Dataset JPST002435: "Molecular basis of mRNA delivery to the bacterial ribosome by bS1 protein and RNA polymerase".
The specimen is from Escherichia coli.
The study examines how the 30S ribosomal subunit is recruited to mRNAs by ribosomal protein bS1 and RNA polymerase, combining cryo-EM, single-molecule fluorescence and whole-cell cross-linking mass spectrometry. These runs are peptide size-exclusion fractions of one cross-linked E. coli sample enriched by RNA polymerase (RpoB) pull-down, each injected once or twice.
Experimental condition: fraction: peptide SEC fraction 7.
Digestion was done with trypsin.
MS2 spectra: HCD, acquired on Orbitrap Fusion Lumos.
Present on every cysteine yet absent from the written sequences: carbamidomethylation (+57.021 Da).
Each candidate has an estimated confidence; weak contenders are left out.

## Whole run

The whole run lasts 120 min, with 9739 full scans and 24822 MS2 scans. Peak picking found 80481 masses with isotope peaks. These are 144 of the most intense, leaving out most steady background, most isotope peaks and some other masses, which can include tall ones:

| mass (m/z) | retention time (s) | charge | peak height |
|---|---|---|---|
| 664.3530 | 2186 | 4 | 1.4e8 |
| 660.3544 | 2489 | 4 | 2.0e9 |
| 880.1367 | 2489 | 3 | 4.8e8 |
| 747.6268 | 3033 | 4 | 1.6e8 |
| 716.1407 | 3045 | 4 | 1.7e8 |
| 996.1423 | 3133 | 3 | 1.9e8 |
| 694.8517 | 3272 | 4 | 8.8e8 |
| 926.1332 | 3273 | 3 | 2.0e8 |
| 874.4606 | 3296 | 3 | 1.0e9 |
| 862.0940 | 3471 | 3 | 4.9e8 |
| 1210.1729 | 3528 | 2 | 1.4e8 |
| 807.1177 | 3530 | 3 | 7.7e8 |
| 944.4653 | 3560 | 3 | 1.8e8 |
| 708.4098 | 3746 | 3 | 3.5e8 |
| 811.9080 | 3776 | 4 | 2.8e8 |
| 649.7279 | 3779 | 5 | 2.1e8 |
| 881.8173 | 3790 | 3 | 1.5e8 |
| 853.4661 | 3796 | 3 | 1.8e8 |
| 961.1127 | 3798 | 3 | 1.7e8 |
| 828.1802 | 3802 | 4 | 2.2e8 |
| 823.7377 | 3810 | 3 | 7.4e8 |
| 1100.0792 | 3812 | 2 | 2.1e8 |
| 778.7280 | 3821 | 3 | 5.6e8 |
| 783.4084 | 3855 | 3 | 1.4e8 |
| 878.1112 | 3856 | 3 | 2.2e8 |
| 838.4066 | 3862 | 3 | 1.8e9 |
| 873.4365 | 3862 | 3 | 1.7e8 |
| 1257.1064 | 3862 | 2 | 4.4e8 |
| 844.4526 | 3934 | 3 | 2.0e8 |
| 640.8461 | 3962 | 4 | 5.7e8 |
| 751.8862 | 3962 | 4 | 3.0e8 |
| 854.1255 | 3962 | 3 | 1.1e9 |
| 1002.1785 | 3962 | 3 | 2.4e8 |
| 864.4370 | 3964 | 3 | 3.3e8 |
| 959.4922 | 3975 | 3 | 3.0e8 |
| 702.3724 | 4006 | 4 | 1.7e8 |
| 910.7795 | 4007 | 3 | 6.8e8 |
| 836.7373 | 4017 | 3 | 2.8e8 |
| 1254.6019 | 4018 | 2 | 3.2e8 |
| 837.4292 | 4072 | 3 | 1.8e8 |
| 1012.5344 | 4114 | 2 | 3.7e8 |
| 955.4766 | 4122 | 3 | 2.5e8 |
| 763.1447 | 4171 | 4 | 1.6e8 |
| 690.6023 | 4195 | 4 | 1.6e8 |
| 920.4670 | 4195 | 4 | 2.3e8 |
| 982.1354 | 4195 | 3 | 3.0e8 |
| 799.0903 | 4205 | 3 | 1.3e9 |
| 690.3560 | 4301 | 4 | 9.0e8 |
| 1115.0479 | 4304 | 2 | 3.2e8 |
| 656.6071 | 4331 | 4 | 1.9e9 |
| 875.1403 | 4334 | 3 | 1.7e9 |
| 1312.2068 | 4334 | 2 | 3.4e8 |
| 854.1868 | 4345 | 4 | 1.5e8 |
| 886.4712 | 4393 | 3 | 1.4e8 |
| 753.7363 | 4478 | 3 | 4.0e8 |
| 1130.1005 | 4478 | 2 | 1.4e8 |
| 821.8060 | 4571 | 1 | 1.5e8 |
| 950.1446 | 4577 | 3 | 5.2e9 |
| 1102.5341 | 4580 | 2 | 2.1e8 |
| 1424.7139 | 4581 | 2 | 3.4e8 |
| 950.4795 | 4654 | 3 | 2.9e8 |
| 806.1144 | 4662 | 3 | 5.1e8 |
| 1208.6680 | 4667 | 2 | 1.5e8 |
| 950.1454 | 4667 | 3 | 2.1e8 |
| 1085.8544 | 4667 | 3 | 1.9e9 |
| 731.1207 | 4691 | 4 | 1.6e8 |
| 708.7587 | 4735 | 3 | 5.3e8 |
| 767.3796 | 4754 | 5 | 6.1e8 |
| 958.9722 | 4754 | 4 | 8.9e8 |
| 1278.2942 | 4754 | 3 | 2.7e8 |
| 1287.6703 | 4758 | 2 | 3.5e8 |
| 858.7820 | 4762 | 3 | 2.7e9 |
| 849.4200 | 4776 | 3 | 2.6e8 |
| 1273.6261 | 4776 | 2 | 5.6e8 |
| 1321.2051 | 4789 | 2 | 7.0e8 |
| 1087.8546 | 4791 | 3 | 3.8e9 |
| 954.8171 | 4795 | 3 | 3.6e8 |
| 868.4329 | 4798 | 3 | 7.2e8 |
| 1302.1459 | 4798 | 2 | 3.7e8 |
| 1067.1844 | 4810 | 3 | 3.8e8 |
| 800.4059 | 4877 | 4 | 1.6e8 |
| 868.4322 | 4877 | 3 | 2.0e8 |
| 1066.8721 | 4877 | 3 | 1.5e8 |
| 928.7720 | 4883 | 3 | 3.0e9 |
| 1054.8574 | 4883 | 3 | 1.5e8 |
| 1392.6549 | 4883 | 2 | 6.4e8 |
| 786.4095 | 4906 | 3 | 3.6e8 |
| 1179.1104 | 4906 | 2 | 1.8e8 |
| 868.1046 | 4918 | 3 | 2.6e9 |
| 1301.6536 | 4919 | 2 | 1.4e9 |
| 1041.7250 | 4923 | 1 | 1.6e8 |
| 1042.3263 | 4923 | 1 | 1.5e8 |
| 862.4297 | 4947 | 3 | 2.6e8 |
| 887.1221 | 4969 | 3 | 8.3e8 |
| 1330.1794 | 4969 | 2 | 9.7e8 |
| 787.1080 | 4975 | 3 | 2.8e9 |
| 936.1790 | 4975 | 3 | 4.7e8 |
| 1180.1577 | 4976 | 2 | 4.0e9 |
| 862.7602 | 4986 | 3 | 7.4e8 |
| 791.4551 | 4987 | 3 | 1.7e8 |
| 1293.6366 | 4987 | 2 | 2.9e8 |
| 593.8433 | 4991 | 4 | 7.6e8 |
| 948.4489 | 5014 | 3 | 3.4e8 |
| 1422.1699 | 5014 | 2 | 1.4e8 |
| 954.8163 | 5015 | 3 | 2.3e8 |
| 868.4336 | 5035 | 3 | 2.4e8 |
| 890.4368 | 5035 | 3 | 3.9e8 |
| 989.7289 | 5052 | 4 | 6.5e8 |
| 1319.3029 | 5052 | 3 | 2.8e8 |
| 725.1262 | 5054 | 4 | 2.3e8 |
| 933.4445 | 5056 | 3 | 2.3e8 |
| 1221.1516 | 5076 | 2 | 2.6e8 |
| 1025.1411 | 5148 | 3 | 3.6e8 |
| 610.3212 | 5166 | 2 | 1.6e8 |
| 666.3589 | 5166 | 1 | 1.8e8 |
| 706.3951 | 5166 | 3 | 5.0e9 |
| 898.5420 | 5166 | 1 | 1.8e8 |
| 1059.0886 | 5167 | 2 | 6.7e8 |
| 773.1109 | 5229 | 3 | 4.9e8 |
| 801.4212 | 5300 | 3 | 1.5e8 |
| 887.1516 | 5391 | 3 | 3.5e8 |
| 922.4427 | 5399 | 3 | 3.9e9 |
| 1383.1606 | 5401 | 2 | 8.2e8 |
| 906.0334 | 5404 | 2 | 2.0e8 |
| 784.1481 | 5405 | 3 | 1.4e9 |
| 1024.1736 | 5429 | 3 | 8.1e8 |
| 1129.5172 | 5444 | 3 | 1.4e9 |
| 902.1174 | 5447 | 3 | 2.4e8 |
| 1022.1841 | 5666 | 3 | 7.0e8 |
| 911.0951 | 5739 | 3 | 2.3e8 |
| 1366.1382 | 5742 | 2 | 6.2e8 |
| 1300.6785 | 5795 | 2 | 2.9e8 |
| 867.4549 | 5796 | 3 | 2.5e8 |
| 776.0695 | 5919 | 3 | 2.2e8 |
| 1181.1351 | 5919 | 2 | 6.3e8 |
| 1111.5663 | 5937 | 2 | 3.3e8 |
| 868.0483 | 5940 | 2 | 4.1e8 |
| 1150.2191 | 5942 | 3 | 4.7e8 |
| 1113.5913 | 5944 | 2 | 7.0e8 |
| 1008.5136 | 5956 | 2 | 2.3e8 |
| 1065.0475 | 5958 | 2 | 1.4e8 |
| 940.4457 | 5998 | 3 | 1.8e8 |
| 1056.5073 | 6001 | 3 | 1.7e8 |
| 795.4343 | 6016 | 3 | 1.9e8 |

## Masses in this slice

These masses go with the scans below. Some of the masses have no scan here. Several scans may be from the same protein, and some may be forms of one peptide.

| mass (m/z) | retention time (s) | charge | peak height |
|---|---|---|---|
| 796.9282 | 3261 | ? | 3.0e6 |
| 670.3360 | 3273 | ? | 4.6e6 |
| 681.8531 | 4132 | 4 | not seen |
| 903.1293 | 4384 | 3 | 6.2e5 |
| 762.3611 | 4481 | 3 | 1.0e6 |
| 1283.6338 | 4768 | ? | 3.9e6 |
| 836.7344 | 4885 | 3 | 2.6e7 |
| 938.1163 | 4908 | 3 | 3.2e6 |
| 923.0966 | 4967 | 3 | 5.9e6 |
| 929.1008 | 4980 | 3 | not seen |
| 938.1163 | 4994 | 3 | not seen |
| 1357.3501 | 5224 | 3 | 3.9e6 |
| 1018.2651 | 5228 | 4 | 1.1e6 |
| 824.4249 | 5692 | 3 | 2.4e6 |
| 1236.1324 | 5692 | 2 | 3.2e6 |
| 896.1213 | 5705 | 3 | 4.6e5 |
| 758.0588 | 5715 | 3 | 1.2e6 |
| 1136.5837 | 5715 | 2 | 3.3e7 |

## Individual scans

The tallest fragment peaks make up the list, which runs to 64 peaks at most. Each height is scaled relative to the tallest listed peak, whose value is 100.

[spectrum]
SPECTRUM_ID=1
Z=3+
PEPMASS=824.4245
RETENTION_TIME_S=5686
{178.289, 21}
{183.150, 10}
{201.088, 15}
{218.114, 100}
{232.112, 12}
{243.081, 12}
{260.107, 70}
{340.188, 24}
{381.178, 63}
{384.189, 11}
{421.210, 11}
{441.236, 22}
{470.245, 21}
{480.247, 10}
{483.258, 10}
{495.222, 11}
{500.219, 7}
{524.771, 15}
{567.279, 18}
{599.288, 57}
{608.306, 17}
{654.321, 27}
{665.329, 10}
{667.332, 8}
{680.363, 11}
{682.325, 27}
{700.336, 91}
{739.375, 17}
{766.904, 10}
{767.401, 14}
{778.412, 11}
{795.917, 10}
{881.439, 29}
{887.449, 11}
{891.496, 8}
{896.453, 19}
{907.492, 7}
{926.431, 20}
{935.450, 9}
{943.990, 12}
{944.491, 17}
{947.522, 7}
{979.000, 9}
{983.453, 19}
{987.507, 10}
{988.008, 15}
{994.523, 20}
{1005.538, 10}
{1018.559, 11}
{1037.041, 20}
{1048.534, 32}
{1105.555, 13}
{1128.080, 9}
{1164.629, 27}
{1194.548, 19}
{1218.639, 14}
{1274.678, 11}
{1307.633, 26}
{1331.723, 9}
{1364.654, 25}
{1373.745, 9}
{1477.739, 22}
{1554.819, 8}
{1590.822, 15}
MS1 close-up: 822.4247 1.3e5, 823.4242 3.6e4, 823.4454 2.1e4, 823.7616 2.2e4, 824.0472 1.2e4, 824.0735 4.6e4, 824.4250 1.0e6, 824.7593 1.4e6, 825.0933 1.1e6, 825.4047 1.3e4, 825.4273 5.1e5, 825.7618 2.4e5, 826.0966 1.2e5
Leading candidate: VCPIETPEGPNIGLINSLSVYAQ - near certain
Source protein: DNA-directed RNA polymerase subunit beta (rpoB, P0A8V4)
Assigned peaks: {"y2-NH3": 201.088, "y2": 218.114, "a2": 232.112, "b2": 260.107, "int(PIE)": 340.188, "y3": 381.178, "int(SVYA)": 421.210, "int(PIET)": 441.236, "b4": 470.245, "y4": 480.247, "int(PEGPN)": 495.222, "int(CPIE)": 500.219, "y5": 567.279, "b5": 599.288, "int(PEGPNI)": 608.306, "int(PIETPE)": 667.332, "y6": 680.363, "b6-H2O": 682.325, "b6": 700.336, "y7": 767.401, "y8": 881.439, "b8": 926.431, "b9": 983.453, "y9": 994.523, "y11": 1164.629, "b11": 1194.548, "b12": 1307.633, "b13": 1364.654, "y13-H2O": 1373.745, "b14": 1477.739, "b15": 1590.822}

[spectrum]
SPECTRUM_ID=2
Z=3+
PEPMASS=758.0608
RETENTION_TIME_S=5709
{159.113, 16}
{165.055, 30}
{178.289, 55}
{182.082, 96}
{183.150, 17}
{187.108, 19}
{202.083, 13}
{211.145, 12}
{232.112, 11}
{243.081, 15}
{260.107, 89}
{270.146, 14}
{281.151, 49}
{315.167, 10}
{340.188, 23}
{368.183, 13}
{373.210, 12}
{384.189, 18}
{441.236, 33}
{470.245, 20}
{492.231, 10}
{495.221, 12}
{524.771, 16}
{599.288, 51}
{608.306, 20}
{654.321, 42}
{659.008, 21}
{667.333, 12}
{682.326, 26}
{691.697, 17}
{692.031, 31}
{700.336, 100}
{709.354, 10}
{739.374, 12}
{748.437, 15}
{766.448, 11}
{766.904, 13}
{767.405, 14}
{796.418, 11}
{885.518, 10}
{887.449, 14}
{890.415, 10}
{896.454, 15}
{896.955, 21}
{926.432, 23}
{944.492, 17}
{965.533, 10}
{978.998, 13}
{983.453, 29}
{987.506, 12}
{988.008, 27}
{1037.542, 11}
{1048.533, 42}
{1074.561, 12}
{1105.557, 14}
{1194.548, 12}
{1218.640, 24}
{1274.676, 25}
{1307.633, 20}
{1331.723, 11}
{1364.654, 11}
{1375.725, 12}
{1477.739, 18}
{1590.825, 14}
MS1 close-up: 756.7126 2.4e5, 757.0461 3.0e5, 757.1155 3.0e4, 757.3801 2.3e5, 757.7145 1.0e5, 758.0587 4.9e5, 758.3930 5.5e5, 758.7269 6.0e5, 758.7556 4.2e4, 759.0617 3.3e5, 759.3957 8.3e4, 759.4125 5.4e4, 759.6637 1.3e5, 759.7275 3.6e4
Compared with scan 1, the neutral mass is about 199.09 Da lighter. Recurring here: that scan's b6, b8, b9, b11, b12, b13, b14 and b15. Moved by the same mass: scan 1's y3 to 182.082 (y1 here), y4 to 281.151 (y2 here), y5 to 368.183 (y3 here), y11 to 965.533 (y9 here).
Leading candidate: VCPIETPEGPNIGLINSLSVY - near certain
Source protein: DNA-directed RNA polymerase subunit beta (rpoB, P0A8V4)
Assigned peaks: {"int(SV-CO)": 159.113, "y1": 182.082, "int(PI-CO)": 183.150, "int(SV)": 187.108, "int(NS)": 202.083, "int(PI)": 211.145, "a2": 232.112, "b2": 260.107, "y2": 281.151, "int(INS)": 315.167, "int(PIE)": 340.188, "y3": 368.183, "int(PIET)": 441.236, "b4": 470.245, "int(PEGPN)": 495.221, "b5": 599.288, "int(PEGPNI)": 608.306, "int(PIETPE)": 667.333, "b6-H2O": 682.326, "b6": 700.336, "b8": 926.432, "y9": 965.533, "b9": 983.453, "b11": 1194.548, "b12": 1307.633, "b13": 1364.654, "b14": 1477.739, "b15": 1590.825}

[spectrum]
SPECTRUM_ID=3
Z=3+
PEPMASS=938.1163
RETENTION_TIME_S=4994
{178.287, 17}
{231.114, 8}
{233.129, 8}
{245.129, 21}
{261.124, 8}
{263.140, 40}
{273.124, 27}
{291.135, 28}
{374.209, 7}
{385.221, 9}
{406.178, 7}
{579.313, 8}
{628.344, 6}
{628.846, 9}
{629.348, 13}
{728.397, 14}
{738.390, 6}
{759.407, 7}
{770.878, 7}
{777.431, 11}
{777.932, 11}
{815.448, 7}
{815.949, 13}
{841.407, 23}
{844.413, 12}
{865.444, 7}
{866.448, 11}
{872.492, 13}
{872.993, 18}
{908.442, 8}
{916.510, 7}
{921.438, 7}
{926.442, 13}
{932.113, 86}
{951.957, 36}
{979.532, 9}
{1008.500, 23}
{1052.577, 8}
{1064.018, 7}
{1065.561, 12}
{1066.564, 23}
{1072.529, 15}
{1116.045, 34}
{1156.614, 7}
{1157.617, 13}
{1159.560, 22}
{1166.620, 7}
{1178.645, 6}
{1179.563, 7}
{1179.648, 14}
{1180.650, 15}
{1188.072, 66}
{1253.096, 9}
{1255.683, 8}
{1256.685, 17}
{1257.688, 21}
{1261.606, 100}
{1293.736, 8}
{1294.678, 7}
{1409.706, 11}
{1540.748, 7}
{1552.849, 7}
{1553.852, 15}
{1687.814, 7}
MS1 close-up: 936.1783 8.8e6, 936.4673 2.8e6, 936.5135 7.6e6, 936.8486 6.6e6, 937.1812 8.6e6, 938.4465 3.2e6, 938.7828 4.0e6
Leading candidate: E[Methyl]FFGSSQLSQFMDQNNPLSE[Methyl]ITHK - very likely
Source protein: DNA-directed RNA polymerase subunit beta (rpoB, P0A8V4)
Assigned peaks: {"a2": 263.140, "b2-H2O": 273.124, "b2": 291.135, "y3": 385.221, "y6": 728.397, "y13++": 770.878, "y22+++": 841.407, "y14++": 844.413, "y15++": 908.442, "parent-H2O+++": 932.113, "y16++": 951.957, "y17++": 1008.500, "y9": 1052.577, "y18-NH3++": 1064.018, "y18++": 1072.529, "y19++": 1116.045, "y20++": 1159.560, "y10": 1166.620, "y21-NH3++": 1179.563, "y21++": 1188.072, "y22-NH3++": 1253.096, "y22++": 1261.606, "y11": 1294.678, "y12": 1409.706, "y13": 1540.748, "y14": 1687.814}

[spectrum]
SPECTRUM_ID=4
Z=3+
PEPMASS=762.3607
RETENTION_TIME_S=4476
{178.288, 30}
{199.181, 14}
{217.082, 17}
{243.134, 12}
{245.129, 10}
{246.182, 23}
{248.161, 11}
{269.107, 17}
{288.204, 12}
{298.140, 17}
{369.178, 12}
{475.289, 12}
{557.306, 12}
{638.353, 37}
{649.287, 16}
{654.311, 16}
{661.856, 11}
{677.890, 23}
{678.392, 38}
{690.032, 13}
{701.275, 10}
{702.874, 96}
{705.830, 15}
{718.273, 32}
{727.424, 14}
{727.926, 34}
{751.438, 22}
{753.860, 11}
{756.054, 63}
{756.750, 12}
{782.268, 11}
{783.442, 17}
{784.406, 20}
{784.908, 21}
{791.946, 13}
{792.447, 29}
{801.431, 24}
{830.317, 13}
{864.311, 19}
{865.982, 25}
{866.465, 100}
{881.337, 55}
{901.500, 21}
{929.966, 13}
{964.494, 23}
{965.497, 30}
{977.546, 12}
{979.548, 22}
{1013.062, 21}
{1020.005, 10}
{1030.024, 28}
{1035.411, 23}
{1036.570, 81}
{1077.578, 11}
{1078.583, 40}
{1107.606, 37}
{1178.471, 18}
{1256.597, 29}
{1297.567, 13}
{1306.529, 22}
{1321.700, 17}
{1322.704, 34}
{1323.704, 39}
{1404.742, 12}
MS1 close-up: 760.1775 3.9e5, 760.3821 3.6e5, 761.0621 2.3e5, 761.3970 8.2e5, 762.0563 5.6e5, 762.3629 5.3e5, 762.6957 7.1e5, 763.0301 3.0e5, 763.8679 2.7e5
Leading candidate: VNEDEMYPGE[Methyl]AGIDIYNLTK - very likely
Source protein: DNA-directed RNA polymerase subunit beta (rpoB, P0A8V4)
Assigned peaks: {"y2": 248.161, "int(PGE[Methyl])": 298.140, "int(PGE[Methyl]A)": 369.178, "y4": 475.289, "y5": 638.353, "y13++": 702.874, "b6": 718.273, "y6": 751.438, "y14++": 784.406, "y14++ isotope": 784.908, "b7-NH3": 864.311, "y7": 866.465, "b7": 881.337, "y8": 979.548, "b9": 1035.411, "y9": 1036.570, "y10": 1107.606, "b10": 1178.471, "b12": 1306.529, "y13": 1404.742}

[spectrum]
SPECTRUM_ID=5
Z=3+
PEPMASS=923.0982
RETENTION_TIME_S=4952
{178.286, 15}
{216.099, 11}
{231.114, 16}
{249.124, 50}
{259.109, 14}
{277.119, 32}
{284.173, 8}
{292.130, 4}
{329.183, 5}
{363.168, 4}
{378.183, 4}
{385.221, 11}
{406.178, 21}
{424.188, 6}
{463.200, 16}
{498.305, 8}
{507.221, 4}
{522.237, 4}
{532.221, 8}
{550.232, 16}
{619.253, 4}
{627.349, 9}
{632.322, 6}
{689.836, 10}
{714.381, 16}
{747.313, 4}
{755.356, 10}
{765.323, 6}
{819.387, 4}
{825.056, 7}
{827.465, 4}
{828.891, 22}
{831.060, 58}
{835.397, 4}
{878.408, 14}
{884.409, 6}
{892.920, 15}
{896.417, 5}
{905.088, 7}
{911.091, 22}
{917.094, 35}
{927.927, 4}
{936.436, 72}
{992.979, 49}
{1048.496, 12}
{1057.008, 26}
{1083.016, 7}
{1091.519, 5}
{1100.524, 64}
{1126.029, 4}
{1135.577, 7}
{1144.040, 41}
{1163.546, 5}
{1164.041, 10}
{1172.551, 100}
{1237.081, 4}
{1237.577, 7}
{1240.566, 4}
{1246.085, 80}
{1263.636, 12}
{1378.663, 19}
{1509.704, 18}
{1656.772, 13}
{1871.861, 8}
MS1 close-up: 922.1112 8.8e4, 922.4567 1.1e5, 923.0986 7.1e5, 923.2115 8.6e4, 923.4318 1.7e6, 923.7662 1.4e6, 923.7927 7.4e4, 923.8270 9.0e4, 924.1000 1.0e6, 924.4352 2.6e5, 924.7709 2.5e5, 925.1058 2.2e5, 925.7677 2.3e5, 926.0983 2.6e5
Leading candidate: EFFGSSQLSQFMDQNN[Ammonia-loss]PLSEITHK - long shot or EFFGSSQLSQFMDQN[Ammonia-loss]NPLSEITHK - long shot or EFFGSSQLSQFMDQ[Ammonia-loss]NNPLSEITHK - long shot
Same sequence; the site is what is uncertain.
Source protein: DNA-directed RNA polymerase subunit beta (rpoB, P0A8V4), if the peptide is right
Assigned peaks under the best match: {"int(SQ)": 216.099, "a2": 249.124, "b2-H2O": 259.109, "b2": 277.119, "y2": 284.173, "int(FGS)": 292.130, "int(SQL)": 329.183, "int(SQF)": 363.168, "y3": 385.221, "b3-H2O": 406.178, "b3": 424.188, "b4-H2O": 463.200, "y4": 498.305, "b5-H2O": 550.232, "y5": 627.349, "y11++": 632.322, "y12++": 689.836, "y6": 714.381, "y13++": 755.356, "b7-H2O": 765.323, "y7": 827.465, "y14++": 828.891, "y22+++": 831.060, "b8-H2O": 878.408, "y15-NH3++": 884.409, "y15++": 892.920, "b8": 896.417, "parent-H2O+++": 917.094, "y16-NH3++": 927.927, "y16++": 936.436, "y17++": 992.979, "y18-NH3++": 1048.496, "y18++": 1057.008, "y19-H2O++": 1091.519, "y19++": 1100.524, "y10": 1135.577, "y20++": 1144.040, "y21-H2O++": 1163.546, "y21-NH3++": 1164.041, "y21++": 1172.551, "y22-H2O++": 1237.081, "y22-NH3++": 1237.577, "b11-H2O": 1240.566, "y22++": 1246.085, "y11": 1263.636, "y12": 1378.663, "y13": 1509.704, "y14": 1656.772, "y16": 1871.861}

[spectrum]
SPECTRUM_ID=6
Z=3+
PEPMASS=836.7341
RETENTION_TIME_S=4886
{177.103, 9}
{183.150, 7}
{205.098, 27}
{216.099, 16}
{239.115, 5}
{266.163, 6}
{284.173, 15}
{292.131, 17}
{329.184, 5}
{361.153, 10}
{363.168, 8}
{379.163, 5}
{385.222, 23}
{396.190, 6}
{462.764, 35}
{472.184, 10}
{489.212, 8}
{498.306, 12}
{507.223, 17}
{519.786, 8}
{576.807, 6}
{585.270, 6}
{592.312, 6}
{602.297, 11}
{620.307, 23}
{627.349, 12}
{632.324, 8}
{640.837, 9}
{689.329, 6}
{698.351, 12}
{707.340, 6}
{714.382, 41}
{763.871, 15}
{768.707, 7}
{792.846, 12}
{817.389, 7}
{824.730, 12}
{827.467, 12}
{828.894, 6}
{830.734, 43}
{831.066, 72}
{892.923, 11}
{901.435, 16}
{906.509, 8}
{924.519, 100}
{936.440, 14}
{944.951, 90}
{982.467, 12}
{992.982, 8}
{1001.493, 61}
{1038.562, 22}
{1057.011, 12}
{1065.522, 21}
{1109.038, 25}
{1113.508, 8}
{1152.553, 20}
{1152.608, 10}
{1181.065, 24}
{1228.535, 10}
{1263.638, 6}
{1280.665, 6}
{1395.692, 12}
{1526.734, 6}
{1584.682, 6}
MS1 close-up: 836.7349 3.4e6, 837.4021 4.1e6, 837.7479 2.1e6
Leading candidate: FGSSQLSQFMDQNNPLSEITHK - near certain
Source protein: DNA-directed RNA polymerase subunit beta (rpoB, P0A8V4)
Assigned peaks: {"a2": 177.103, "b2": 205.098, "int(SQ)": 216.099, "int(TH)": 239.115, "y2-H2O": 266.163, "y2": 284.173, "b3": 292.131, "int(SQL)": 329.184, "b4-H2O": 361.153, "int(SQF)": 363.168, "b4": 379.163, "y3": 385.222, "y8++": 462.764, "int(DQNN)": 472.184, "b5-H2O": 489.212, "y4": 498.306, "b5": 507.223, "y9++": 519.786, "y10++": 576.807, "a6": 592.312, "b6-H2O": 602.297, "b6": 620.307, "y5": 627.349, "y11-NH3++": 632.324, "y11++": 640.837, "b7-H2O": 689.329, "y12++": 698.351, "b7": 707.340, "y6": 714.382, "y13++": 763.871, "y20+++": 768.707, "b8-H2O": 817.389, "y7": 827.467, "y14-NH3++": 828.894, "parent-H2O+++": 830.734, "parent-NH3+++": 831.066, "y15-NH3++": 892.923, "y15++": 901.435, "y8-H2O": 906.509, "y8": 924.519, "y16-NH3++": 936.440, "y16++": 944.951, "b9": 982.467, "y17-NH3++": 992.982, "y17++": 1001.493, "y9": 1038.562, "y18-NH3++": 1057.011, "y18++": 1065.522, "y19++": 1109.038, "b10": 1113.508, "y20++": 1152.553, "y10": 1152.608, "y21++": 1181.065, "b11": 1228.535, "y11-NH3": 1263.638, "y11": 1280.665, "y12": 1395.692, "y13": 1526.734, "b14": 1584.682}

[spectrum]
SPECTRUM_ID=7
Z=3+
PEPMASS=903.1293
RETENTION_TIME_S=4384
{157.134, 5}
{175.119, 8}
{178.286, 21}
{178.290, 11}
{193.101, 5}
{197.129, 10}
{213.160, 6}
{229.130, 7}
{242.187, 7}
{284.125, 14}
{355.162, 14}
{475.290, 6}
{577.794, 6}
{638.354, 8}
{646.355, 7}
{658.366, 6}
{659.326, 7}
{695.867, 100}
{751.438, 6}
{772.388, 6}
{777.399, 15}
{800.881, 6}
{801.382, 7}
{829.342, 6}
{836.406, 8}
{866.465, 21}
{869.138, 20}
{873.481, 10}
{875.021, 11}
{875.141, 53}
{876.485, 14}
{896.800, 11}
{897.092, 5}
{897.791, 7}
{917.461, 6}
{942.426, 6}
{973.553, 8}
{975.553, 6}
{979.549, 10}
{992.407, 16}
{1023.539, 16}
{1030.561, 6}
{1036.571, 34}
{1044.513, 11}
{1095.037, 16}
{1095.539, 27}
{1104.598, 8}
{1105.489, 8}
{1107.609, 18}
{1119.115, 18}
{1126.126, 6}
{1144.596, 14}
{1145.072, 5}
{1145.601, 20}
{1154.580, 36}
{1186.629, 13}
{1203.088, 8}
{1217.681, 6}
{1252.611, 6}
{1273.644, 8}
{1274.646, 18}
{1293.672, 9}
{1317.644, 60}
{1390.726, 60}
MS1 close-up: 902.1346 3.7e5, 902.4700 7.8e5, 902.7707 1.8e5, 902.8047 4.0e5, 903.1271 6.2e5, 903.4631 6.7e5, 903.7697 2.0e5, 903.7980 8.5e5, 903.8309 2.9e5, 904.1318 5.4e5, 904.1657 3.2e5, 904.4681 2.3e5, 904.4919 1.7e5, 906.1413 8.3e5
Relative to scan 4, the neutral mass is about 422.31 Da heavier. Shared peaks include scan 4's y4, y5, y6, y7, y8, y9 and y10.
Leading candidate: IVIKVN[Ammonia-loss]EDEMYPGEAGIDIYNLTK - likely
Source protein: DNA-directed RNA polymerase subunit beta (rpoB, P0A8V4), if the peptide is right
Assigned peaks: {"b2": 213.160, "int(IK)": 242.187, "int(PGE)": 284.125, "int(PGEA)": 355.162, "y4": 475.290, "b10++": 577.794, "y5": 638.354, "b11++": 659.326, "y13++": 695.867, "y6": 751.438, "y14++": 777.399, "b14++": 800.881, "b14++ isotope": 801.382, "b15++": 836.406, "y7": 866.465, "b8-H2O": 876.485, "y8": 979.549, "b9": 1023.539, "y9": 1036.571, "y10": 1107.609, "b10": 1154.580, "y12": 1293.672, "b11": 1317.644, "y13": 1390.726}

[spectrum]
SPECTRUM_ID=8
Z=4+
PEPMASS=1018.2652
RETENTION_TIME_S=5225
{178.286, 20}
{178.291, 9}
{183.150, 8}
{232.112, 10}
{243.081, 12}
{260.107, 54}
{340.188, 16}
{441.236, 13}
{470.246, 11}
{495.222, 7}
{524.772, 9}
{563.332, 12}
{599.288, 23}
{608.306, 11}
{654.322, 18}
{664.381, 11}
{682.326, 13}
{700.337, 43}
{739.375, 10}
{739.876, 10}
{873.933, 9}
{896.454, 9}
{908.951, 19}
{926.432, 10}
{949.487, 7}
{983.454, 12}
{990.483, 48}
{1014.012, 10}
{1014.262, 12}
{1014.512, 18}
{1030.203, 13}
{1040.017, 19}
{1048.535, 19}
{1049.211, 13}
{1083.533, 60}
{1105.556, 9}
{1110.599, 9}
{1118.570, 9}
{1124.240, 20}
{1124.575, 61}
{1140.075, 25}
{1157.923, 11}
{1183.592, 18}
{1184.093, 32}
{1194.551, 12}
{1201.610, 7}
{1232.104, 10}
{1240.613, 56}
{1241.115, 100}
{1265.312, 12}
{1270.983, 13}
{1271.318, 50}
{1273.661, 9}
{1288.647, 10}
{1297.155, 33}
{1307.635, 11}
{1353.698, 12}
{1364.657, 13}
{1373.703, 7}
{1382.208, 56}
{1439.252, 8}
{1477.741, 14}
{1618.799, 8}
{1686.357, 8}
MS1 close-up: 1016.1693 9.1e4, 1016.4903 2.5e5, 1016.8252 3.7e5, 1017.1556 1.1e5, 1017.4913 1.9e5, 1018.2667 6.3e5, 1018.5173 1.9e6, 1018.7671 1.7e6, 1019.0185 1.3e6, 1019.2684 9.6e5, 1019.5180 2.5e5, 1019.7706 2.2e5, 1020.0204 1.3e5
Compared with scan 1, the neutral mass is about 1598.78 Da heavier. Recurring here: that scan's b5, b6, b8, b9, b11, b12, b13 and b14.
Leading candidate: VCPIETPEGPNIGLINSLSVYAQTNEYGFLETPYRK - near certain
Source protein: DNA-directed RNA polymerase subunit beta (rpoB, P0A8V4)
Assigned peaks: {"a2": 232.112, "b2": 260.107, "int(PIE)": 340.188, "int(PIET)": 441.236, "b4": 470.246, "int(PEGPN)": 495.222, "y4": 563.332, "b5": 599.288, "int(PEGPNI)": 608.306, "y5": 664.381, "b6-H2O": 682.326, "b6": 700.337, "y15++": 908.951, "b8": 926.432, "b9": 983.454, "y16++": 990.483, "parent-NH3++++": 1014.012, "parent-NH3++++ isotope": 1014.262, "parent-NH3++++ 2nd isotope": 1014.512, "y17++": 1040.017, "y18++": 1083.533, "y9": 1110.599, "y30+++": 1124.240, "y30+++ isotope": 1124.575, "y19++": 1140.075, "y31+++": 1157.923, "y20++": 1183.592, "y20++ isotope": 1184.093, "b11": 1194.551, "y21-NH3++": 1232.104, "y21++": 1240.613, "y21++ isotope": 1241.115, "y34+++": 1270.983, "y34+++ isotope": 1271.318, "y10": 1273.661, "y22-NH3++": 1288.647, "y22++": 1297.155, "b12": 1307.635, "y23++": 1353.698, "b13": 1364.657, "y24-NH3++": 1373.703, "y24++": 1382.208, "b14": 1477.741}

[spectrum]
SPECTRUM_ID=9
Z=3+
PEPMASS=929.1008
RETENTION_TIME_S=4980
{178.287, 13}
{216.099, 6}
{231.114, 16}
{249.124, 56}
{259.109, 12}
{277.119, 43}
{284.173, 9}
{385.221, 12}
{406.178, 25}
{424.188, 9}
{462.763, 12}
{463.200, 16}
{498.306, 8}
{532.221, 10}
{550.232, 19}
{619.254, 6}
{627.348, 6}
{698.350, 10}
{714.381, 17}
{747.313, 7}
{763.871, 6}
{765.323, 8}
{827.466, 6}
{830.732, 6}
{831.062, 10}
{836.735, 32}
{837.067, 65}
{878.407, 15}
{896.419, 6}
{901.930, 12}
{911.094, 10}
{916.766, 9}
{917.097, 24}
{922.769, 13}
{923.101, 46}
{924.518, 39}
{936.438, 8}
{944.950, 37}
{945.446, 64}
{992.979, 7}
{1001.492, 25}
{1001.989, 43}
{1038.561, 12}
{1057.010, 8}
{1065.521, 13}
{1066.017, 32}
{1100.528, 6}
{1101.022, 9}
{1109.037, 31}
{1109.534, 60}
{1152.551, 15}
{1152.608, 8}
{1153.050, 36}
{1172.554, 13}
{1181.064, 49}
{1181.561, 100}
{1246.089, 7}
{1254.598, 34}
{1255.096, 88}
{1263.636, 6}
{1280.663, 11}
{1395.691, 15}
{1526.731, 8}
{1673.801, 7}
Relative to scan 6, this peptide measures about 277.10 Da heavier. Recurring here: scan 6's y8++, y9, y10, y11, y12, y12++, y13 and y13++.
Leading candidate: EFFGSSQLSQ[Deamidated]FMDQNNPLSEITHK - likely or EFFGSSQLSQFMDQNNPLSEITHK isolated at M+1 - long shot
Either deamidation, or the instrument picked a heavier isotope.
Source protein: DNA-directed RNA polymerase subunit beta (rpoB, P0A8V4)
Assigned peaks under the best match: {"int(SQ)": 216.099, "a2": 249.124, "b2-H2O": 259.109, "b2": 277.119, "y2": 284.173, "y3": 385.221, "b3-H2O": 406.178, "b3": 424.188, "y8++": 462.763, "b4-H2O": 463.200, "y4": 498.306, "b5-H2O": 550.232, "y5": 627.348, "y12++": 698.350, "y6": 714.381, "y13++": 763.871, "b7-H2O": 765.323, "y7": 827.466, "y22+++": 837.067, "b8-H2O": 878.407, "b8": 896.419, "y15++": 901.930, "parent-H2O+++": 923.101, "y8": 924.518, "y16-H2O++": 936.438, "y16++": 945.446, "y17-H2O++": 992.979, "y17++": 1001.989, "y9": 1038.561, "y18-H2O++": 1057.010, "y18++": 1066.017, "y19-H2O++": 1100.528, "y19-NH3++": 1101.022, "y19++": 1109.534, "y10": 1152.608, "y20++": 1153.050, "y21-H2O++": 1172.554, "y21++": 1181.561, "y22-H2O++": 1246.089, "y22++": 1255.096, "y11-NH3": 1263.636, "y11": 1280.663, "y12": 1395.691, "y13": 1526.731, "y14": 1673.801}

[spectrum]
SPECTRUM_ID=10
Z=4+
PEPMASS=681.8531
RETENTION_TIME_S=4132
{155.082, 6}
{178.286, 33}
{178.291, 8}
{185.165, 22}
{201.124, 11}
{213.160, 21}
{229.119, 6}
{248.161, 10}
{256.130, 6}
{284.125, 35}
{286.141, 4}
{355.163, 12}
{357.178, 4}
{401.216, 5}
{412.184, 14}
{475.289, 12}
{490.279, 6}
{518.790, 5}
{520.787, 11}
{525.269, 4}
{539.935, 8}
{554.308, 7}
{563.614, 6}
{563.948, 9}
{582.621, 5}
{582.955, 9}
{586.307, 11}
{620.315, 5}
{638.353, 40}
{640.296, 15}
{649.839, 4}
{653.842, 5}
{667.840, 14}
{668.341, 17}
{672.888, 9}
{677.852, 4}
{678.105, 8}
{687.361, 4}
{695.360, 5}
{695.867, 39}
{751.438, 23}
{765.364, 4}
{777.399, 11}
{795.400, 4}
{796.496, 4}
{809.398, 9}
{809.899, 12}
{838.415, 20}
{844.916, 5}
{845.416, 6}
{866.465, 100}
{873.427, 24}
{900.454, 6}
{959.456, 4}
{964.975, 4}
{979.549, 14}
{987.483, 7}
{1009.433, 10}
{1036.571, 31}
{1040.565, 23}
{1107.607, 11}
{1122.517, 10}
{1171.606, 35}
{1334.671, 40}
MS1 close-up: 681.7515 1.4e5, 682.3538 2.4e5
Against scan 4, the neutral mass is about 439.32 Da heavier. The peaks in common include scan 4's y2, y4, y5, y6, y7, y8, y9 and y10.
Leading candidate: IVIKVNEDEMYPGEAGIDIYNLTK - near certain
Source protein: DNA-directed RNA polymerase subunit beta (rpoB, P0A8V4)
Assigned peaks: {"int(PG)": 155.082, "a2": 185.165, "int(ID-CO)": 201.124, "b2": 213.160, "int(ID)": 229.119, "y2": 248.161, "int(PGE)": 284.125, "int(GID)": 286.141, "int(PGEA)": 355.163, "int(AGID)": 357.178, "int(PGEAG)": 412.184, "y4": 475.289, "y8++": 490.279, "y9++": 518.790, "b9++": 520.787, "int(PGEAGI)": 525.269, "y10++": 554.308, "b10++": 586.307, "y5": 638.353, "b11++": 667.840, "b11++ isotope": 668.341, "y13++": 695.867, "y6": 751.438, "y14++": 777.399, "b7": 796.496, "b14++": 809.398, "b14++ isotope": 809.899, "b15++": 844.916, "b15++ isotope": 845.416, "y7": 866.465, "b16++": 873.427, "y8": 979.549, "b18++": 987.483, "y9": 1036.571, "b9": 1040.565, "y10": 1107.607, "b10": 1171.606, "b11": 1334.671}

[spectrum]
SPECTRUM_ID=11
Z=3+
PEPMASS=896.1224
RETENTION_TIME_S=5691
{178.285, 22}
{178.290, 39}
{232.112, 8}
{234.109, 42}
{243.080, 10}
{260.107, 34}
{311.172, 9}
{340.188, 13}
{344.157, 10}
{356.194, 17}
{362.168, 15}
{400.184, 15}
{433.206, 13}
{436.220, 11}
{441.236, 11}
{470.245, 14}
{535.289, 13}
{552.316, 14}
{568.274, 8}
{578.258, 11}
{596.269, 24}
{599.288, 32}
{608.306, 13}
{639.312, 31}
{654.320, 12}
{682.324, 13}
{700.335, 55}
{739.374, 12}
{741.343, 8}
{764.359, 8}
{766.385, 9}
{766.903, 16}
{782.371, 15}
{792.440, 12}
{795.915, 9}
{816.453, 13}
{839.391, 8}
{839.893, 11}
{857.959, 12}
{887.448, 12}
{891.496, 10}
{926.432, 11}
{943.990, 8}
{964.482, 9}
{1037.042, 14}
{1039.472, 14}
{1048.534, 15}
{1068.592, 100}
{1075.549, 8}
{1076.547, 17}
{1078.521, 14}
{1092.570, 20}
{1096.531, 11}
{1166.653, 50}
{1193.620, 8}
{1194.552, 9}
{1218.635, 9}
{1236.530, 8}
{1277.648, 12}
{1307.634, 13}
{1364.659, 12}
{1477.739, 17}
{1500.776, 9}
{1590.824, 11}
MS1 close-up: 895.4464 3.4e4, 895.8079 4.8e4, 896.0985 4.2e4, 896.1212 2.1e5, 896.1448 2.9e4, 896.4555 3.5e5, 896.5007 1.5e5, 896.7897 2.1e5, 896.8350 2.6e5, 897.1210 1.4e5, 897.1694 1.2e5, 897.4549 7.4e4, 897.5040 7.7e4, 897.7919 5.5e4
Against scan 1, the neutral mass is about 215.09 Da heavier. Shared peaks include scan 1's b5, b6, b8, b11, b12, b13, b14 and b15. Shifted by that mass: scan 1's y2 to 433.206 (y4 here), y3 to 596.269 (y5 here), y5 to 782.371 (y7 here), y8 to 1096.531 (y10 here).
Leading candidate: VCPIETPEGPNIGLINSLSVYAQTN - near certain
Source protein: DNA-directed RNA polymerase subunit beta (rpoB, P0A8V4)
Assigned peaks: {"a2": 232.112, "y2": 234.109, "b2": 260.107, "int(PIE)": 340.188, "y3-H2O": 344.157, "y3": 362.168, "y4": 433.206, "int(PIET)": 441.236, "b4": 470.245, "y5-H2O": 578.258, "y5": 596.269, "b5": 599.288, "int(PEGPNI)": 608.306, "b6-H2O": 682.324, "b6": 700.335, "y7-H2O": 764.359, "y7": 782.371, "b8": 926.432, "y9-H2O": 964.482, "y10-H2O": 1078.521, "y10": 1096.531, "b11": 1194.552, "b12": 1307.634, "b13": 1364.659, "b14": 1477.739, "b15": 1590.824}

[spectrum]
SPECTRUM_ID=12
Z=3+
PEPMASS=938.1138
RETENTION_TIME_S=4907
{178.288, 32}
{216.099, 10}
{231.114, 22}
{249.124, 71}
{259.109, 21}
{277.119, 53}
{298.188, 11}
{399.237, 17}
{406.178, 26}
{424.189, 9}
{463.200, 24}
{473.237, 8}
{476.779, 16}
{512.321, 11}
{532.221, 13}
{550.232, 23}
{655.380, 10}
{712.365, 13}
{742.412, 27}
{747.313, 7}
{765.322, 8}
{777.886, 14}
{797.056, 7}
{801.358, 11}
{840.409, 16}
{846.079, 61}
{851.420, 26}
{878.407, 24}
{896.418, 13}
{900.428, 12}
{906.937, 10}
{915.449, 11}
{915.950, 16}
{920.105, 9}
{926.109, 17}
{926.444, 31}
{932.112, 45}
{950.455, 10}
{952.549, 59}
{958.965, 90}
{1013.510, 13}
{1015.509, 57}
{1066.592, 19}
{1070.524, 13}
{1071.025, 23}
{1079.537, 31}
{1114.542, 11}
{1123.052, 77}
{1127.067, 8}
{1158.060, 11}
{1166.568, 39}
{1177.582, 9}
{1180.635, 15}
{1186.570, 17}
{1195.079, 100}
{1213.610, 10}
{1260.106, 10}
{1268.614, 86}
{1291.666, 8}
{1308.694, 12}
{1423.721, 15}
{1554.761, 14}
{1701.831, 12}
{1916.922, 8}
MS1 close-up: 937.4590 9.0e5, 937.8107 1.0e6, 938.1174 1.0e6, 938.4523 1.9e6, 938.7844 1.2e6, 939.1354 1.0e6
Leading candidate: not identified

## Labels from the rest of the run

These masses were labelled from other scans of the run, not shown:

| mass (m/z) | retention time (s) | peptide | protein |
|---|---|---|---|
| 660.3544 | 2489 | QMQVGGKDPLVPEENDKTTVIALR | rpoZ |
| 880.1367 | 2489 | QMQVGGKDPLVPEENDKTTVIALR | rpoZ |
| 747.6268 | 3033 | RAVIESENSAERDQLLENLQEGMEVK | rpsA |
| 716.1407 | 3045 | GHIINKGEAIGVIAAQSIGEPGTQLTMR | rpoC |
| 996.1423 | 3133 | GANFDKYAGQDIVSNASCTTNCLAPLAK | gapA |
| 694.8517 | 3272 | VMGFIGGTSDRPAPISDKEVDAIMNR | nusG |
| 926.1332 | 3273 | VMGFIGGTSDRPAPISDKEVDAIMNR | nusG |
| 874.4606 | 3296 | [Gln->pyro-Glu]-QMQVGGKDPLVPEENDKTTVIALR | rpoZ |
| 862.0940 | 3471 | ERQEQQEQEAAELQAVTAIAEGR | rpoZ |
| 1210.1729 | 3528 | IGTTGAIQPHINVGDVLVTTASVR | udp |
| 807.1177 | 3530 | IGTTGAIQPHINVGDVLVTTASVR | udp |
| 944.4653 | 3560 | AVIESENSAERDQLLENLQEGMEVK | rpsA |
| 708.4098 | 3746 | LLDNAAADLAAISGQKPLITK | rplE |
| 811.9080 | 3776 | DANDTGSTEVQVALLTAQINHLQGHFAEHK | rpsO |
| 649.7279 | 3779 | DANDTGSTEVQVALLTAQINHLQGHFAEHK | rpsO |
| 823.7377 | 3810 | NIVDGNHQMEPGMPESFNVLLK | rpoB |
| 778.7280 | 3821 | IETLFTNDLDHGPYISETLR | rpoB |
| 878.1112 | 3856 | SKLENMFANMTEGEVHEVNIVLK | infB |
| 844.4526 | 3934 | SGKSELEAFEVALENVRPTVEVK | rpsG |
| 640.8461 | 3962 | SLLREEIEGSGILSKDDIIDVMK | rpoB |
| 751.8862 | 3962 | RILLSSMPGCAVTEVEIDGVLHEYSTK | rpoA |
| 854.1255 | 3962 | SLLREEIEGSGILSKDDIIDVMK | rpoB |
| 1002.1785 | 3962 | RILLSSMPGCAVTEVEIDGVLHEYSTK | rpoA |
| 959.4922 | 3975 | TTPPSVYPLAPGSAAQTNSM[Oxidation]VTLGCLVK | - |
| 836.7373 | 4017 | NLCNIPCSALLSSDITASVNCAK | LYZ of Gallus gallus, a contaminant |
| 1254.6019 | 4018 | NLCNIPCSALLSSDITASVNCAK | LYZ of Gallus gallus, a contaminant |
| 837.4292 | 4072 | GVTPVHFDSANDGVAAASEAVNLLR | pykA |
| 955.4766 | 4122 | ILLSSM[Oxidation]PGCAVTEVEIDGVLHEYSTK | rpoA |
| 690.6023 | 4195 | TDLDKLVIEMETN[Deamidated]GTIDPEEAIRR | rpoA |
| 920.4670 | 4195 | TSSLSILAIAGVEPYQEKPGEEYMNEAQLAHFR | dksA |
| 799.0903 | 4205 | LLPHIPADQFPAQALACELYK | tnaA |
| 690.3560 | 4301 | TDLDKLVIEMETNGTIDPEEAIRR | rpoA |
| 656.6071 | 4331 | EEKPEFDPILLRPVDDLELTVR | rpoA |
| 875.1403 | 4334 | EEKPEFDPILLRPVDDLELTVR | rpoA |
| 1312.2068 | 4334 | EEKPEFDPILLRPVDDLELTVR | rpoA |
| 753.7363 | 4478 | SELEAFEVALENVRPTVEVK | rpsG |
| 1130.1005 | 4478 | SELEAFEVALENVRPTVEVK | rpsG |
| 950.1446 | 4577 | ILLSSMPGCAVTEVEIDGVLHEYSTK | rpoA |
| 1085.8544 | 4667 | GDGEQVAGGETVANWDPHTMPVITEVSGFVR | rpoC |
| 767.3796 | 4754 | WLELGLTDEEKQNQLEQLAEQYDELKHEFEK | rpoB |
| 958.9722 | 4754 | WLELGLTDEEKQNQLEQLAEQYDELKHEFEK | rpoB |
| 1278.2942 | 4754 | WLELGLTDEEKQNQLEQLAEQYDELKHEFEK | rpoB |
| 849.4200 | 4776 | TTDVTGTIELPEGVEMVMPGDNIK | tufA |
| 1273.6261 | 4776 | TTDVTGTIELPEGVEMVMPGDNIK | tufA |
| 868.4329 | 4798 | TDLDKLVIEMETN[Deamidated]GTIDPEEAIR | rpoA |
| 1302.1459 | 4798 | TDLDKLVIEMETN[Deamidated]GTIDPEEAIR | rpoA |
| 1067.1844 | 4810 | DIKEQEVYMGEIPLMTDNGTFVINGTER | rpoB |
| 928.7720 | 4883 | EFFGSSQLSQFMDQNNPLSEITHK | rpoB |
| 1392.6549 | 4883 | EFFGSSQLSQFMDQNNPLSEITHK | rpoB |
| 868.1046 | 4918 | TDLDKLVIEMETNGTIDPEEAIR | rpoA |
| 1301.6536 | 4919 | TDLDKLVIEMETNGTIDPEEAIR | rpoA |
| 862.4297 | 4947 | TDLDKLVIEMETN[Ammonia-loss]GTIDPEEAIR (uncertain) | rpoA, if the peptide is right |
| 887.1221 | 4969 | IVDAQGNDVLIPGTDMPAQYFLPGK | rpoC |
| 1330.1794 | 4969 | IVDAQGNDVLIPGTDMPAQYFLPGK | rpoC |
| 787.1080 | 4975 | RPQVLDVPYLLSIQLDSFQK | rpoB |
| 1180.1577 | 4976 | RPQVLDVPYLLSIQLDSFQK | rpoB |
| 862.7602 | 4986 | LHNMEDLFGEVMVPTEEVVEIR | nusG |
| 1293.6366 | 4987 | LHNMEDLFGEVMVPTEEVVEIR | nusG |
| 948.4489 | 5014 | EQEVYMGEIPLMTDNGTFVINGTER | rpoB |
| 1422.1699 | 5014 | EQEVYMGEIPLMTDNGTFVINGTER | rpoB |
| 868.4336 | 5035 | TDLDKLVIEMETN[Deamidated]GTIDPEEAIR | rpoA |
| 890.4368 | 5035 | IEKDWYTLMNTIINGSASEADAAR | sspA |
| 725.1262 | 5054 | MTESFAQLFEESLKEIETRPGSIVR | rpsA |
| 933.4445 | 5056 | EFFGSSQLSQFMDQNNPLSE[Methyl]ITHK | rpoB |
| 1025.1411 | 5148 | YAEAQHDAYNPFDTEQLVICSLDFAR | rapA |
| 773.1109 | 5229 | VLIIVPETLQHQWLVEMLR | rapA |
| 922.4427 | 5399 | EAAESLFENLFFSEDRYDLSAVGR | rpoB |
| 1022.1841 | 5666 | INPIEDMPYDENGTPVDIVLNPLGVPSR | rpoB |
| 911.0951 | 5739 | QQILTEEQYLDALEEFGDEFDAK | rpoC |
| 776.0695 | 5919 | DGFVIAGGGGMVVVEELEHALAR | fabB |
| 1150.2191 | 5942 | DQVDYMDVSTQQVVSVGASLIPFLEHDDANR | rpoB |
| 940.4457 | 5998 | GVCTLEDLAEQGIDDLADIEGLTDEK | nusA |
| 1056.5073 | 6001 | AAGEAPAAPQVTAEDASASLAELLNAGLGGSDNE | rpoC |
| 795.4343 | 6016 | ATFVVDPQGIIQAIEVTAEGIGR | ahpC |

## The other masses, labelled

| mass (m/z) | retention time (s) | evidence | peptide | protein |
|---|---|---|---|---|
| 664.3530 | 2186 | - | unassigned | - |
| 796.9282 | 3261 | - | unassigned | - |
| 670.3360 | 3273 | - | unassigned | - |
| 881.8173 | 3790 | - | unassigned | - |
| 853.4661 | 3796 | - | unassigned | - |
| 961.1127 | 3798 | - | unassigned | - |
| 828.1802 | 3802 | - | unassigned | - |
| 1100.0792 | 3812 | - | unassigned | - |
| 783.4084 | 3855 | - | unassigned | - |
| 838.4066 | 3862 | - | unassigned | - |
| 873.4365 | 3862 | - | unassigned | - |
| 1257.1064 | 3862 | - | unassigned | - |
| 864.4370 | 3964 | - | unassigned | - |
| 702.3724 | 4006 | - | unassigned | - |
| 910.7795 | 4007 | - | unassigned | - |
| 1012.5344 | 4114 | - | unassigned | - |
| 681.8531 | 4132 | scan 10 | IVIKVNEDEMYPGEAGIDIYNLTK | rpoB |
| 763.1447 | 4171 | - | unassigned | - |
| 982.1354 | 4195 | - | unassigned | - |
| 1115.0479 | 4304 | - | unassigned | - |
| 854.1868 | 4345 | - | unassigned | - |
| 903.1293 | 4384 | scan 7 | IVIKVN[Ammonia-loss]EDEMYPGEAGIDIYNLTK (uncertain) | rpoB, if the peptide is right |
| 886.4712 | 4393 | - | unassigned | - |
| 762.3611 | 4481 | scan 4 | VNEDEMYPGE[Methyl]AGIDIYNLTK | rpoB |
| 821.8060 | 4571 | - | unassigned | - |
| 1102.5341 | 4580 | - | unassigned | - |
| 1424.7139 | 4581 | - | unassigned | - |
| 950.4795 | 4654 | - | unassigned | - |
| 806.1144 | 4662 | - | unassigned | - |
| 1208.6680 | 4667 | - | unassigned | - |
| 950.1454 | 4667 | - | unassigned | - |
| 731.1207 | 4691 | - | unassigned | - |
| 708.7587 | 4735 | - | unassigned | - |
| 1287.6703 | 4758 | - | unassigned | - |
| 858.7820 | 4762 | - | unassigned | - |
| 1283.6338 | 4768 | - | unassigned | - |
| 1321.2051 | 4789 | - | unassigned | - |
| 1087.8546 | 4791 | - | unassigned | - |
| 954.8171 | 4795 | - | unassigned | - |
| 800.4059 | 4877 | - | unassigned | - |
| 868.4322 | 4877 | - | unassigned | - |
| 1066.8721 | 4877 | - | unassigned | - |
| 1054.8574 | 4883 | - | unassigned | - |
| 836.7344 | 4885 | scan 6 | FGSSQLSQFMDQNNPLSEITHK | rpoB |
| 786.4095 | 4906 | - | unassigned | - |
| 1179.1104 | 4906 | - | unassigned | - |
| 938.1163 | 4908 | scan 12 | unassigned | - |
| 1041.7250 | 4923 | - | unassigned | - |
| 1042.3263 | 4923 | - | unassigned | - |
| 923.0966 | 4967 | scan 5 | EFFGSSQLSQFMDQNN[Ammonia-loss]PLSEITHK (only a guess) | rpoB, if the peptide is right |
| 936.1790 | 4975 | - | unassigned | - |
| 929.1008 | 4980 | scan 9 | EFFGSSQLSQ[Deamidated]FMDQNNPLSEITHK (uncertain) | rpoB |
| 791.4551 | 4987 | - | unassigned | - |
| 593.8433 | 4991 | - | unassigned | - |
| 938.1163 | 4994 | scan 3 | E[Methyl]FFGSSQLSQFMDQNNPLSE[Methyl]ITHK | rpoB |
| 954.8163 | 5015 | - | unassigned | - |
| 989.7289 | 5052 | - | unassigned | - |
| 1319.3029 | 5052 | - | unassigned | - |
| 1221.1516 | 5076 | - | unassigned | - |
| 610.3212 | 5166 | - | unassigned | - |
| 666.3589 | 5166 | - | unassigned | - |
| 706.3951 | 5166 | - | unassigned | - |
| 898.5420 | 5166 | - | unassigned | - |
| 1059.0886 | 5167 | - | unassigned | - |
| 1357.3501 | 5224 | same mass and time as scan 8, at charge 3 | VCPIETPEGPNIGLINSLSVYAQTNEYGFLETPYRK | rpoB |
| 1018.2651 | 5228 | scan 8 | VCPIETPEGPNIGLINSLSVYAQTNEYGFLETPYRK | rpoB |
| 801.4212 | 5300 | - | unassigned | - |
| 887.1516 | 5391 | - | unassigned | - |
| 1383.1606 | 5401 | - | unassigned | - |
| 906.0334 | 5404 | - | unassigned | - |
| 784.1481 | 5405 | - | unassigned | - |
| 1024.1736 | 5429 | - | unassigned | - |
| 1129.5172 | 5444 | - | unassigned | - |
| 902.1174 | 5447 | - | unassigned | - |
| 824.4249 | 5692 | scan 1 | VCPIETPEGPNIGLINSLSVYAQ | rpoB |
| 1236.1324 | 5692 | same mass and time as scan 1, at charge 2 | VCPIETPEGPNIGLINSLSVYAQ | rpoB |
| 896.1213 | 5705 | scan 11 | VCPIETPEGPNIGLINSLSVYAQTN | rpoB |
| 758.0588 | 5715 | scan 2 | VCPIETPEGPNIGLINSLSVY | rpoB |
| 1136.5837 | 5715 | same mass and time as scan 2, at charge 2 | VCPIETPEGPNIGLINSLSVY | rpoB |
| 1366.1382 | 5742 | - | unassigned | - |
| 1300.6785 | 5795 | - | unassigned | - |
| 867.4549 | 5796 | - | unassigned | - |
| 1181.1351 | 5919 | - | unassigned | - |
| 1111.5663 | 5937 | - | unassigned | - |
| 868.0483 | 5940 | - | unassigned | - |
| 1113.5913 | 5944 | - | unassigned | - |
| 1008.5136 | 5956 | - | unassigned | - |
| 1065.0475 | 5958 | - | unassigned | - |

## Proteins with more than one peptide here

- Scans 1, 2, 3, 4, 6, 8, 9, 10 and 11: 8 peptides of DNA-directed RNA polymerase subunit beta (rpoB, P0A8V4). These scans cover residues 504-527, 558-593 and 732-755 of its 1342 residues. Scans 5 and 7 may belong here too.